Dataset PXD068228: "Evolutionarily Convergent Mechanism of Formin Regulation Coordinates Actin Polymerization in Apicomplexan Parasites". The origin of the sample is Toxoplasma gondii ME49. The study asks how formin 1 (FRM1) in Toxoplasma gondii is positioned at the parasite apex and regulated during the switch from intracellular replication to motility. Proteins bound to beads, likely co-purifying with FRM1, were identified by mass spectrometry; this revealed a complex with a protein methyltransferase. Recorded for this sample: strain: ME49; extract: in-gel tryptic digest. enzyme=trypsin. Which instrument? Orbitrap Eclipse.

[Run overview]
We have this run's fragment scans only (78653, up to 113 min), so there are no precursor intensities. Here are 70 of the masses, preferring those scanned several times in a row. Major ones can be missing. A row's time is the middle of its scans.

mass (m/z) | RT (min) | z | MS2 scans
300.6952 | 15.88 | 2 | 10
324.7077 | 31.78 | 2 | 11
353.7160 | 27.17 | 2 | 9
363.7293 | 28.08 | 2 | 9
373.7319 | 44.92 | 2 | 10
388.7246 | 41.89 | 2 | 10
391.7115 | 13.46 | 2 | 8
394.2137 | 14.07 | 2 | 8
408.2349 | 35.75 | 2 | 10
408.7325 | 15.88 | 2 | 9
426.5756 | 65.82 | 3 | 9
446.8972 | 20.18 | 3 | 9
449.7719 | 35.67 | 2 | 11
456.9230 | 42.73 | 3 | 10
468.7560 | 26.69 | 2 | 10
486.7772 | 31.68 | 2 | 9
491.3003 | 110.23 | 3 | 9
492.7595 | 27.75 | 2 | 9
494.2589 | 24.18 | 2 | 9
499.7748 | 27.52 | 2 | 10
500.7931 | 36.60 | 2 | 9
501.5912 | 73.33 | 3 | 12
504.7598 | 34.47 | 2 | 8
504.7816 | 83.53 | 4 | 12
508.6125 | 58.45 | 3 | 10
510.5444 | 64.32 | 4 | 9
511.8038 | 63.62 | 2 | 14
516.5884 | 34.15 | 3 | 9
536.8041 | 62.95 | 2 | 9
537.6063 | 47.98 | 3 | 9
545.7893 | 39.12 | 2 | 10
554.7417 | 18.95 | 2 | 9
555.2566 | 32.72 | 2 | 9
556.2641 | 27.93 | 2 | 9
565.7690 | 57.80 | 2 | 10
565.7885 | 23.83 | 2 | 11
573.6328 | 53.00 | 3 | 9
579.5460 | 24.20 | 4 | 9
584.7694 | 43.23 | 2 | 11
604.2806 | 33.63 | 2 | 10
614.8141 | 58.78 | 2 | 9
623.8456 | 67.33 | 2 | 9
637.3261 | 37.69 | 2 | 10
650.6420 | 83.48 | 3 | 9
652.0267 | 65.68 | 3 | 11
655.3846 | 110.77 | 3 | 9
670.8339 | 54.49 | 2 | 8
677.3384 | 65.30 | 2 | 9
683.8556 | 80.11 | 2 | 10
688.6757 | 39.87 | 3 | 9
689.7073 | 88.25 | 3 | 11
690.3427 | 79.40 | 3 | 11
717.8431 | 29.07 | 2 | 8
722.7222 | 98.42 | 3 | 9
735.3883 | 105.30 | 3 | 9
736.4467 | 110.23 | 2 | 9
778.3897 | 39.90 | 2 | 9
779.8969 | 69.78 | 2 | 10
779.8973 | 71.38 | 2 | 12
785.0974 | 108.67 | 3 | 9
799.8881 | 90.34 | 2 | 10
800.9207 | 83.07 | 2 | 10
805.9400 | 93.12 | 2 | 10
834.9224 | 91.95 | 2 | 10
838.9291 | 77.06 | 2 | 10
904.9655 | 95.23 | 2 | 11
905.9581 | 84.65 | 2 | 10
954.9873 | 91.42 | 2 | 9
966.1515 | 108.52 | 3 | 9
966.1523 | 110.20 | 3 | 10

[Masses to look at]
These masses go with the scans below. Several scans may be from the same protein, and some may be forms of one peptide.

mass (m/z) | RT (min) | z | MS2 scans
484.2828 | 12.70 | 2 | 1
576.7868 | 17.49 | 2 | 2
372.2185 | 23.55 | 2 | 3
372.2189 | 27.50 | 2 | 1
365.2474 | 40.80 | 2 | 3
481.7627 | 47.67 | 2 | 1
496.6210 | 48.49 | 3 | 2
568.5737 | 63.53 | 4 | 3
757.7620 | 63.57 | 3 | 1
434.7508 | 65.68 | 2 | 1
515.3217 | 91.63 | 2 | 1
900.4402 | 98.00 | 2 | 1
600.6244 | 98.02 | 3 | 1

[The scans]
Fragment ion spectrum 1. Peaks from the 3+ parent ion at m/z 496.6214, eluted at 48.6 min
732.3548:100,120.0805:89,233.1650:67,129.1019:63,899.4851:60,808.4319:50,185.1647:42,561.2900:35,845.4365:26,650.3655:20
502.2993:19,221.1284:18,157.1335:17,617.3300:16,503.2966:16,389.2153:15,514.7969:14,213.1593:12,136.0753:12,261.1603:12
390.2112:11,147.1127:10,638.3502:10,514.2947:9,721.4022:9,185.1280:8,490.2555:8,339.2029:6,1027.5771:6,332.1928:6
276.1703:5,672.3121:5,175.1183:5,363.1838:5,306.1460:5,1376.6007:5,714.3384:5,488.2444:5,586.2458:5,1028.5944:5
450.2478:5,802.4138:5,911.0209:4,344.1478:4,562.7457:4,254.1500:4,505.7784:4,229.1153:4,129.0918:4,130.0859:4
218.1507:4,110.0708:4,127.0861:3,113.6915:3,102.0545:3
Annotated peaks:
ion	m/z
y1	147.11
y3	363.18
y5	561.29
y8	899.49
y8^2+	450.25
y9	1027.58
y9^2+	514.29
y11^2+	638.35
b2	213.16
y1-18	129.10
y1-17	130.09
y6-17	672.31
y9-17^2+	505.78
a2	185.16
int PLQ	339.20
imm E	102.05
imm F	120.08
Proposed peptide: VITFKPLQPTSEK (confident, 99%)
Further peaks fit a co-eluting peptide: ALSAFISQR (2+, m/z 496.78): y1 175.12, b2 185.13, y3 390.21, y4 503.30, y5 650.37, y6 721.40, y7 808.43

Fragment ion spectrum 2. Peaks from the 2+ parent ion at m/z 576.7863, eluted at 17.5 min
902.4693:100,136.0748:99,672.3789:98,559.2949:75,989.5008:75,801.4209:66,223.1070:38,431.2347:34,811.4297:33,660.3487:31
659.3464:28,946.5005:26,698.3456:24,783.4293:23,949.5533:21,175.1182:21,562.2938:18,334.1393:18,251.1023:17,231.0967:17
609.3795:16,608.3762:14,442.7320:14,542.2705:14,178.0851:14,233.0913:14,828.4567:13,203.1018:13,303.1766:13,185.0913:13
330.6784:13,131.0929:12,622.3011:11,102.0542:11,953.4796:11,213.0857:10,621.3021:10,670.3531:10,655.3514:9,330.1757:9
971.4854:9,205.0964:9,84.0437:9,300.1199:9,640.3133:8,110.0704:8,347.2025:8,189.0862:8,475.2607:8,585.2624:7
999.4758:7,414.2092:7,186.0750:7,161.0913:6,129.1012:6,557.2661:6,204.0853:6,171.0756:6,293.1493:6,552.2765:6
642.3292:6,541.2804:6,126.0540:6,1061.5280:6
Annotated peaks:
ion	m/z
y1	175.12
y2	303.18
y3	431.23
y4	559.29
y5	672.38
y6	801.42
y7	902.47
y8	989.50
b2	251.10
y3-17	414.21
y4-18	541.28
y4-17	542.27
y5-17	655.35
y7-18^2+	442.73
y8-18	971.49
b2-18	233.09
b3-18	334.14
a2	223.11
int ST-28	161.09
int ST-18	171.08
int ST	189.09
int TE-28	203.10
int TE-18	213.09
int TE	231.10
imm E-18	84.04
imm E	102.05
imm Y	136.07
Proposed peptide: YSTELQQQR (confident, 99%)

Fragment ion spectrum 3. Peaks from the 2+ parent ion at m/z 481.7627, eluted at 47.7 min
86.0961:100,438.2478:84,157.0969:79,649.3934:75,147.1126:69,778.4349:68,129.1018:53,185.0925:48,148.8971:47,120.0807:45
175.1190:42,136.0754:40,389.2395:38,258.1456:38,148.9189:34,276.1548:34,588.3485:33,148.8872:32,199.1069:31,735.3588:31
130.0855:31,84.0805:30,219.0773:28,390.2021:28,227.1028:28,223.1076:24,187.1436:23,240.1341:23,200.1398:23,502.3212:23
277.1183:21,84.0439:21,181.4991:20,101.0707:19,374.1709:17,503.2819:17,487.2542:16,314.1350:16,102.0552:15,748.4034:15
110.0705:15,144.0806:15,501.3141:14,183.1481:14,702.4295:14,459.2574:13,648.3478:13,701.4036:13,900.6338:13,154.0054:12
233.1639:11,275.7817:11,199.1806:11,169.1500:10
Annotated peaks:
ion	m/z
y1	147.11
y2	276.15
y3	389.24
y4	502.32
y5	649.39
y6	778.43
y7^2+	438.25
b2	185.09
b3	314.14
y1-18	129.10
y1-17	130.09
y2-18	258.15
a2	157.10
int PE-28	199.11
int PE	227.10
int EF	277.12
int PEF	374.17
int EFI	390.20
int PEFI	487.25
imm E-18	84.04
imm K-17	84.08
imm L/I	86.10
imm E	102.06
imm F	120.08
Proposed peptide: SPEFIIEK (confident, 99%)

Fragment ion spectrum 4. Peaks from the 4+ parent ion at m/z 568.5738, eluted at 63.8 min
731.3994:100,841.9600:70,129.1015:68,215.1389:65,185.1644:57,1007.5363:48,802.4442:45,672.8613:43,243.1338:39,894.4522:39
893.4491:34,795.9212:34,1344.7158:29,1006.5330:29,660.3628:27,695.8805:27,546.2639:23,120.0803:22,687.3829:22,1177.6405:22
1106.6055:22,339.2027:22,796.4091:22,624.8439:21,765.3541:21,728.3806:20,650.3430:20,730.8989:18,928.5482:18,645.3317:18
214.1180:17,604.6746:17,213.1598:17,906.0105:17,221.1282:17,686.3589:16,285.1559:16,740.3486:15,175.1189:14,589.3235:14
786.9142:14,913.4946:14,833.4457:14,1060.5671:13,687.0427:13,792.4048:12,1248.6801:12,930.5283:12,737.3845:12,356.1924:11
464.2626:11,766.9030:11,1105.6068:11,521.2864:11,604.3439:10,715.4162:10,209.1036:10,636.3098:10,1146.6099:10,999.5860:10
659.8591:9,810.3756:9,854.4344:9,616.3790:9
Compared with scan 1, the neutral mass is about 783.42 Da heavier. Shared peaks include that scan's b2. Shifted by that mass, divided by the ion's charge: that scan's y1 to 930.53 (y8 here), y3 to 1146.61 (y10 here), y5 to 1344.72 (y12 here), y8^2+ to 841.96 (y15^2+ here), y9^2+ to 906.01 (y16^2+ here).
Annotated peaks:
ion	m/z
y1	175.12
y5	616.38
y7	802.44
y8	930.53
y10	1146.61
y12	1344.72
y12^2+	672.86
y15^2+	841.96
y16^2+	906.01
y16^3+	604.34
y18^3+	687.04
b2	213.16
y9-18^2+	521.29
y15-17^2+	833.45
a2	185.16
int PLQ	339.20
imm F	120.08
y16^3+ isotope	604.67
y18^3+ isotope	687.38
Proposed peptide: VITFKPLQPTSEKGESLIQR (probable, 90%)
Further peaks fit a co-eluting peptide: LEAAAAAVIKEDQAFR (3+, m/z 568.31): b2 243.13, y5 636.31, y6 765.35, y7 893.45, y8 1006.53, y9 1105.61

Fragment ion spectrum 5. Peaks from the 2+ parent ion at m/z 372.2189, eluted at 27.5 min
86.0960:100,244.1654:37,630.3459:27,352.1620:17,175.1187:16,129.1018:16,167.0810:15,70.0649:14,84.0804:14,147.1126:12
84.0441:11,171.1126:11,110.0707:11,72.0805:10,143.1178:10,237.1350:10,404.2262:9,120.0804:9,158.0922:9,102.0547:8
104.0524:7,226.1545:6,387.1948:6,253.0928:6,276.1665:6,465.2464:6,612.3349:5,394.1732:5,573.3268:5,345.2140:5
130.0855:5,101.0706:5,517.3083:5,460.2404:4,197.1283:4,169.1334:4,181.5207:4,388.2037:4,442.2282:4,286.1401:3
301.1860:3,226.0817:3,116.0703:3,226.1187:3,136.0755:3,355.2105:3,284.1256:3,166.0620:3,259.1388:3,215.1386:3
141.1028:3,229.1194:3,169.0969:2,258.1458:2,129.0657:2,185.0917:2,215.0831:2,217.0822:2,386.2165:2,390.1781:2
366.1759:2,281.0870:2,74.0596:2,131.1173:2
Annotated peaks:
ion	m/z
y1	147.11
y2	244.17
y3	345.21
y4	460.24
y5	573.33
y6	630.35
b2	171.11
y1-18	129.10
y1-17	130.09
y2-18	226.15
y4-18	442.23
y6-18	612.33
a2	143.12
int DT	217.08
int LD	229.12
int GLD	286.14
imm P	70.06
imm T	74.06
imm K-17	84.08
imm L/I	86.10
Proposed peptide: LGLDTPK (confident, 99%)
Further peaks fit a co-eluting peptide: VHDLMLQTR (3+, m/z 371.53): y1 175.12, b2 237.14, y2 276.17, b3 352.16, y3 404.23, b4 465.25, y4 517.31

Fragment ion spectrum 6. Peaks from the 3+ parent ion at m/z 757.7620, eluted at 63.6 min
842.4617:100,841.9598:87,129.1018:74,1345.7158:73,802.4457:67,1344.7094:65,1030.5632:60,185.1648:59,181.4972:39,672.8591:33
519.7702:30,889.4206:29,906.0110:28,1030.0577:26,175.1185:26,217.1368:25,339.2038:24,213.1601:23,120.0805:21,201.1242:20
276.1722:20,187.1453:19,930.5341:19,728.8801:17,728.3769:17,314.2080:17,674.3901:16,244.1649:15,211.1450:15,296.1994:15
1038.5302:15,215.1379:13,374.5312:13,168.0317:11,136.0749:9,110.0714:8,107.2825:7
Same neutral mass as scan 4, in a different charge state and at about the same time. Recurring here: scan 4's b2, y1, y7, y8, y12, y12^2+, y15^2+ and y16^2+.
Annotated peaks:
ion	m/z
y1	175.12
y7	802.45
y8	930.53
y12	1344.71
y12^2+	672.86
y15^2+	841.96
y16^2+	906.01
y18^2+	1030.06
b2	213.16
b3	314.21
y13-17^2+	728.38
b3-18	296.20
a2	185.16
int IT-28	187.15
int SL	201.12
int PL	211.15
int IT	215.14
int FK	276.17
int PLQ	339.20
imm F	120.08
y13-17^2+ isotope	728.88
y15^2+ isotope	842.46
y18^2+ isotope	1030.56
y12 isotope	1345.72
Proposed peptide: VITFKPLQPTSEKGESLIQR (probable, 90%)

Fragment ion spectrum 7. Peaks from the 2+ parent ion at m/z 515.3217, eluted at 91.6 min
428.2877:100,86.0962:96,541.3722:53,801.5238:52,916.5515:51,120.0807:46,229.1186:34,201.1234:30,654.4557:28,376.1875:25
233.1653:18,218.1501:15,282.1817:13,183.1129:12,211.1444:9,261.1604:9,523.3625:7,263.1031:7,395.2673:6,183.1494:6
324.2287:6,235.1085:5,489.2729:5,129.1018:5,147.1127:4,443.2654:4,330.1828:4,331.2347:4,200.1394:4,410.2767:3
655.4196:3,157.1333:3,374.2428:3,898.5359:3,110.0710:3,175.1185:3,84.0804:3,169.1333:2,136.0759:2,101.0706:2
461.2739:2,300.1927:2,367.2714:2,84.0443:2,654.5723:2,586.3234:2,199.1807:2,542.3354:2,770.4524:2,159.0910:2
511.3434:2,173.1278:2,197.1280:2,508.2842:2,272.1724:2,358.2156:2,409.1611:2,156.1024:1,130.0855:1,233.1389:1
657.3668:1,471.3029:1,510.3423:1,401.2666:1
Annotated peaks:
ion	m/z
y1	147.11
y2	218.15
y3	331.23
y4	428.29
y5	541.37
y6	654.46
y7	801.52
y7^2+	401.27
y8	916.55
b2	229.12
b3	376.19
b4	489.27
y1-18	129.10
y1-17	130.09
y2-18	200.14
y4-18	410.28
y8-18	898.54
a2	201.12
a4	461.27
int LP-28	183.15
int LP	211.14
int FI-28	233.17
int DF-28	235.11
int FI	261.16
int DF	263.10
int PLA	282.18
int ILP	324.23
int FIL	374.24
int LPLA	395.27
imm K-17	84.08
imm L/I	86.10
imm F	120.08
Proposed peptide: IDFILPLAK (confident, 99%)

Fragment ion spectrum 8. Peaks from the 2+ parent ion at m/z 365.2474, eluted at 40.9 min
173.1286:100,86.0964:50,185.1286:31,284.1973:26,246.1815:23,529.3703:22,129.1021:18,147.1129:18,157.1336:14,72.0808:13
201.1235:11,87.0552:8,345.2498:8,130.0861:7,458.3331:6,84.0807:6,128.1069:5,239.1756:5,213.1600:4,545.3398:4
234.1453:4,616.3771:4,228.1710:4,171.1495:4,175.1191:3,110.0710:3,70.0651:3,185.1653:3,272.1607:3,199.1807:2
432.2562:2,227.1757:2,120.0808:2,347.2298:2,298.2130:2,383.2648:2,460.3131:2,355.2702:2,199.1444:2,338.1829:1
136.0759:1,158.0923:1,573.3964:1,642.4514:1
Annotated peaks:
ion	m/z
y1	147.11
y2	246.18
y3	345.25
y4	458.33
y5	529.37
y6	642.45
b2	201.12
b3	272.16
y1-18	129.10
y1-17	130.09
y2-18	228.17
a2	173.13
int LA-28	157.13
int VV-28	171.15
int LA	185.13
int LV-28	185.17
int VV	199.14
int LV	213.16
int ALV	284.20
int LAL	298.21
imm V	72.08
imm K-17	84.08
imm L/I	86.10
Proposed peptide: SLALVVK (confident, 99%)
Further peaks fit a co-eluting peptide: GVILLSK (2+, m/z 365.25): y2 234.15, y3 347.23, b4 383.26, y4 460.31, y5 573.40

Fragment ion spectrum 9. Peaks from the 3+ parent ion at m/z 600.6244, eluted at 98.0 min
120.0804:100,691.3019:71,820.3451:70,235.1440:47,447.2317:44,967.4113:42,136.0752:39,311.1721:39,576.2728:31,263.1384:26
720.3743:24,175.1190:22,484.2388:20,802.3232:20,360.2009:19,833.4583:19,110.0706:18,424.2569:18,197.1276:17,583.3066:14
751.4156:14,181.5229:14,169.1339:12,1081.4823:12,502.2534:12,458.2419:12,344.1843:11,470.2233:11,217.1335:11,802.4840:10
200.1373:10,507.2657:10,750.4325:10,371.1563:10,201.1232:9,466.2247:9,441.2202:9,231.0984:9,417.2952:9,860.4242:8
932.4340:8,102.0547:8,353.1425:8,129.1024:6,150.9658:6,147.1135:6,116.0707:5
Annotated peaks:
ion	m/z
y1	175.12
y3	360.20
y4	447.23
y5	576.27
y6	691.30
y7	820.35
y8	967.41
b2	263.14
b4	507.27
b6	720.37
b7	833.46
y7-18	802.32
a2	235.14
int PV-28	169.13
int PV	197.13
int PVN	311.17
int PVNL	424.26
int FPVN	458.24
imm E	102.05
imm F	120.08
imm Y	136.08
Proposed peptide: YVFPVNLFEDESGQR (confident, 99%)

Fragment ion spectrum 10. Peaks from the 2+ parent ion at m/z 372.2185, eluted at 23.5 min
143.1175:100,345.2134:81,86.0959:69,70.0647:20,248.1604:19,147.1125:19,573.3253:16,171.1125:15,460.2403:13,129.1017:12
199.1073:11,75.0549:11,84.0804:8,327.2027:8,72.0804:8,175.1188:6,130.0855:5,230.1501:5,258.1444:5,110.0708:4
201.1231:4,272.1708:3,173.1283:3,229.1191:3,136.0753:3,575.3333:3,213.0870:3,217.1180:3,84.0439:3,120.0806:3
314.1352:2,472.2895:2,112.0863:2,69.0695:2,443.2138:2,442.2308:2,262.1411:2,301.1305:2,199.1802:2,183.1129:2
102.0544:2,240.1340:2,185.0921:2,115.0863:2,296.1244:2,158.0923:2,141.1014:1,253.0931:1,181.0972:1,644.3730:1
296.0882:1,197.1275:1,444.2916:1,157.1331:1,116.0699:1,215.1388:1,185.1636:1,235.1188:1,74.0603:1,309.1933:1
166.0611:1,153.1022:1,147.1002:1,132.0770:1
Annotated peaks:
ion	m/z
y1	147.11
y2	248.16
y3	345.21
y4	460.24
y5	573.33
b2	171.11
y1-18	129.10
y1-17	130.09
y2-18	230.15
y3-18	327.20
y4-18	442.23
y4-17	443.21
b2-18	153.10
a2	143.12
int PT-18	181.10
int DP-28	185.09
int PT	199.11
int LD-28	201.12
int DP	213.09
int LD	229.12
int DPT-18	296.12
int DPT	314.14
imm P	70.06
imm T	74.06
imm K-17	84.08
imm L/I	86.10
Proposed peptide: LGLDPTK (possible, 40%); alternatively LGLDTPK (unlikely, 35%)

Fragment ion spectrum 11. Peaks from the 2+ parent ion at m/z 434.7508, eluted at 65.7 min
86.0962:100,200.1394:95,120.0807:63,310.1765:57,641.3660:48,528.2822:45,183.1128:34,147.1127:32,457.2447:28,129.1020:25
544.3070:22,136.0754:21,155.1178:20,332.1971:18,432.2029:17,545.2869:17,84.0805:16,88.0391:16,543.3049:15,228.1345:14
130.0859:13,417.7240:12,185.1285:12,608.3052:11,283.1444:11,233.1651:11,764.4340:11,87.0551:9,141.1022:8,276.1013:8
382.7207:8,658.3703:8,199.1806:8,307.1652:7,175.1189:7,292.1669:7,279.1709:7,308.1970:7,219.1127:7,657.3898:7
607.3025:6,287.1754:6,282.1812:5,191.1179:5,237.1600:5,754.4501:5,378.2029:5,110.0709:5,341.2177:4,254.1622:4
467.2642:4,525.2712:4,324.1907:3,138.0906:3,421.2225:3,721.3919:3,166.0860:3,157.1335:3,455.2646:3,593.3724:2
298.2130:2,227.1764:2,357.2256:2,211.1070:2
Annotated peaks:
ion	m/z
y1	147.11
y2	310.18
y3	457.24
y4	528.28
y5	641.37
y6	754.45
b2	228.13
b3	341.22
y1-18	129.10
y1-17	130.09
y2-18	292.17
b2-17	211.11
b3-17	324.19
a1	87.06
a2	200.14
int LA-28	157.13
int LA	185.13
int AF-28	191.12
int LL-28	199.18
int AF	219.11
int LL	227.18
int LLA	298.21
int LAF	332.20
imm K-17	84.08
imm L/I	86.10
imm F	120.08
imm Y	136.08
Proposed peptide: NLLAFYK (confident, 99%)

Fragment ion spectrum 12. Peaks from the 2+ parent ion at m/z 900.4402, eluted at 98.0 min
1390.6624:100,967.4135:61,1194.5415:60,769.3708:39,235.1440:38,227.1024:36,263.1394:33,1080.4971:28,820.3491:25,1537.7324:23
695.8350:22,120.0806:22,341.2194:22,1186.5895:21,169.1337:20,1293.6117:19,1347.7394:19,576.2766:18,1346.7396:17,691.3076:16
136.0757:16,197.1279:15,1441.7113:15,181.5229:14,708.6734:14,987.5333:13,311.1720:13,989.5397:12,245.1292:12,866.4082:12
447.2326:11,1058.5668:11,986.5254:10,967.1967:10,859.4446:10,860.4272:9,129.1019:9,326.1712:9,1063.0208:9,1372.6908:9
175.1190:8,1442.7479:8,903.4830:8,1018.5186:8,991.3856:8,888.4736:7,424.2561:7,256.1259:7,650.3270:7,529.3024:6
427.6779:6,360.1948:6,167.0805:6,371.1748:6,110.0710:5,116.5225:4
Same neutral mass as scan 9, at another charge and at about the same time. Shared peaks include scan 9's b2, y1, y4, y5, y6, y7 and y8.
Annotated peaks:
ion	m/z
y1	175.12
y4	447.23
y5	576.28
y6	691.31
y7	820.35
y8	967.41
y9	1080.50
y10	1194.54
y11	1293.61
y12	1390.66
y12^2+	695.84
y13	1537.73
y13^2+	769.37
b2	263.14
b2-18	245.13
a2	235.14
int PV-28	169.13
int PV	197.13
int PVN	311.17
int PVNL	424.26
imm F	120.08
imm Y	136.08
Proposed peptide: YVFPVNLFEDESGQR (probable, 90%)

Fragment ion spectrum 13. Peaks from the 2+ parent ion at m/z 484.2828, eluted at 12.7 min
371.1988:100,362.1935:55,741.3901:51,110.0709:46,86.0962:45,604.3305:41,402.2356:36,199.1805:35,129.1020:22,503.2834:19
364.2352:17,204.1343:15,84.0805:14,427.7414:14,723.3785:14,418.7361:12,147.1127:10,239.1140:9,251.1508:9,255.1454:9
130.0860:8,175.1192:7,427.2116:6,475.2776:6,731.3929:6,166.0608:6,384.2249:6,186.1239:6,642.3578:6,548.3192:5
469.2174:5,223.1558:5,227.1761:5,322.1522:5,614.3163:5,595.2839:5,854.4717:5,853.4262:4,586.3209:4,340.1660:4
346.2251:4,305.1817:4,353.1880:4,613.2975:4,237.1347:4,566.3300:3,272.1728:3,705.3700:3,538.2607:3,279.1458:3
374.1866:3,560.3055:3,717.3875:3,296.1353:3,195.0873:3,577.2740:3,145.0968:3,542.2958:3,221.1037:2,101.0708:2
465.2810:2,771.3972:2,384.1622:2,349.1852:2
Annotated peaks:
ion	m/z
y1	147.11
y2	204.13
y3	305.18
y4	402.24
y5	503.28
y6	604.33
y7	741.39
y7^2+	371.20
y8	854.47
y8^2+	427.74
b2	227.18
b3	364.24
b4	465.28
b5	566.33
y1-18	129.10
y1-17	130.09
y2-18	186.12
y4-18	384.22
y6-18	586.32
y7-18	723.38
y7-18^2+	362.19
y8-18^2+	418.74
b3-18	346.23
b5-18	548.32
a2	199.18
prec-18^2+	475.28
int HT-18	221.10
int IH-28	223.16
int HT	239.11
int IH	251.15
imm K-17	84.08
imm L/I	86.10
imm H	110.07
Proposed peptide: IIHTTPTGK (confident, 99%)

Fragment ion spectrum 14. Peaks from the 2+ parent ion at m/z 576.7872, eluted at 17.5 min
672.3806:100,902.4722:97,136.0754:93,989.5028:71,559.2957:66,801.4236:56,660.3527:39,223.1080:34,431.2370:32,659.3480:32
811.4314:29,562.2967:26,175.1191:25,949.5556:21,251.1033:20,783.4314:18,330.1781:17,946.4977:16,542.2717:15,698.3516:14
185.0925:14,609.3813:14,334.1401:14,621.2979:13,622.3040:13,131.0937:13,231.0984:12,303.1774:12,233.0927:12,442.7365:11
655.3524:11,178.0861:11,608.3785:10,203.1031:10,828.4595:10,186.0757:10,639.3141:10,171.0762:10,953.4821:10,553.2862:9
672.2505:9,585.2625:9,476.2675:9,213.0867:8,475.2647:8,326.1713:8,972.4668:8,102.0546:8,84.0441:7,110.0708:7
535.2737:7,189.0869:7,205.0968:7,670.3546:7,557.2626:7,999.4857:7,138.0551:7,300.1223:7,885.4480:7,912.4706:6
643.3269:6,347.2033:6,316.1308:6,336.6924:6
Same precursor as scan 2 and at about the same time. Shared peaks include scan 2's y1, y2, y3, y4, y5, y6, y7 and y8.
Annotated peaks:
ion	m/z
y1	175.12
y2	303.18
y3	431.24
y4	559.30
y5	672.38
y5^2+	336.69
y6	801.42
y7	902.47
y8	989.50
b2	251.10
y4-17	542.27
y5-17	655.35
y7-17	885.45
y7-18^2+	442.74
b2-18	233.09
b3-18	334.14
a2	223.11
int ST-18	171.08
int ST	189.09
int TE-28	203.10
int TE-18	213.09
int TE	231.10
imm E-18	84.04
imm E	102.05
imm Y	136.08
Proposed peptide: YSTELQQQR (confident, 99%)

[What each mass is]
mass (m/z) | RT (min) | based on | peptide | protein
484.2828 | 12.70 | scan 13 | IIHTTPTGK | PH domain-containing protein (S8GEJ5)
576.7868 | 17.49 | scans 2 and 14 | YSTELQQQR | PH domain-containing protein (S8GEJ5)
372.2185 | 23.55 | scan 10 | LGLDPTK (only a guess) | -
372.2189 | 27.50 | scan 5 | LGLDTPK | PH domain-containing protein (S8GEJ5)
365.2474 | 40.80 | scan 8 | SLALVVK | PH domain-containing protein (S8GEJ5)
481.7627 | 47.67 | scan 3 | SPEFIIEK | PH domain-containing protein (S8GEJ5)
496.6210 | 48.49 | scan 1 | VITFKPLQPTSEK | PH domain-containing protein (S8GEJ5)
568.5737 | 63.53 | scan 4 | VITFKPLQPTSEKGESLIQR | PH domain-containing protein (S8GEJ5)
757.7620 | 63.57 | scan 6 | VITFKPLQPTSEKGESLIQR | PH domain-containing protein (S8GEJ5)
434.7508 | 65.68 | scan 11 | NLLAFYK | PH domain-containing protein (S8GEJ5)
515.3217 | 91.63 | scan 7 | IDFILPLAK | PH domain-containing protein (S8GEJ5)
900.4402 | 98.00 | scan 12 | YVFPVNLFEDESGQR | PH domain-containing protein (S8GEJ5)
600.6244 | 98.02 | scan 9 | YVFPVNLFEDESGQR | PH domain-containing protein (S8GEJ5)

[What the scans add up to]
- Scans 1, 2, 3, 4, 5, 6, 7, 8, 9, 11, 12, 13 and 14: 10 peptides of PH domain-containing protein (TGME49_202120, S8GEJ5). These scans cover residues 1014-1022, 1069-1090, 1139-1147, 1152-1160, 1182-1188, 1194-1201, 1213-1232 and 1291-1297 of its 1322 residues.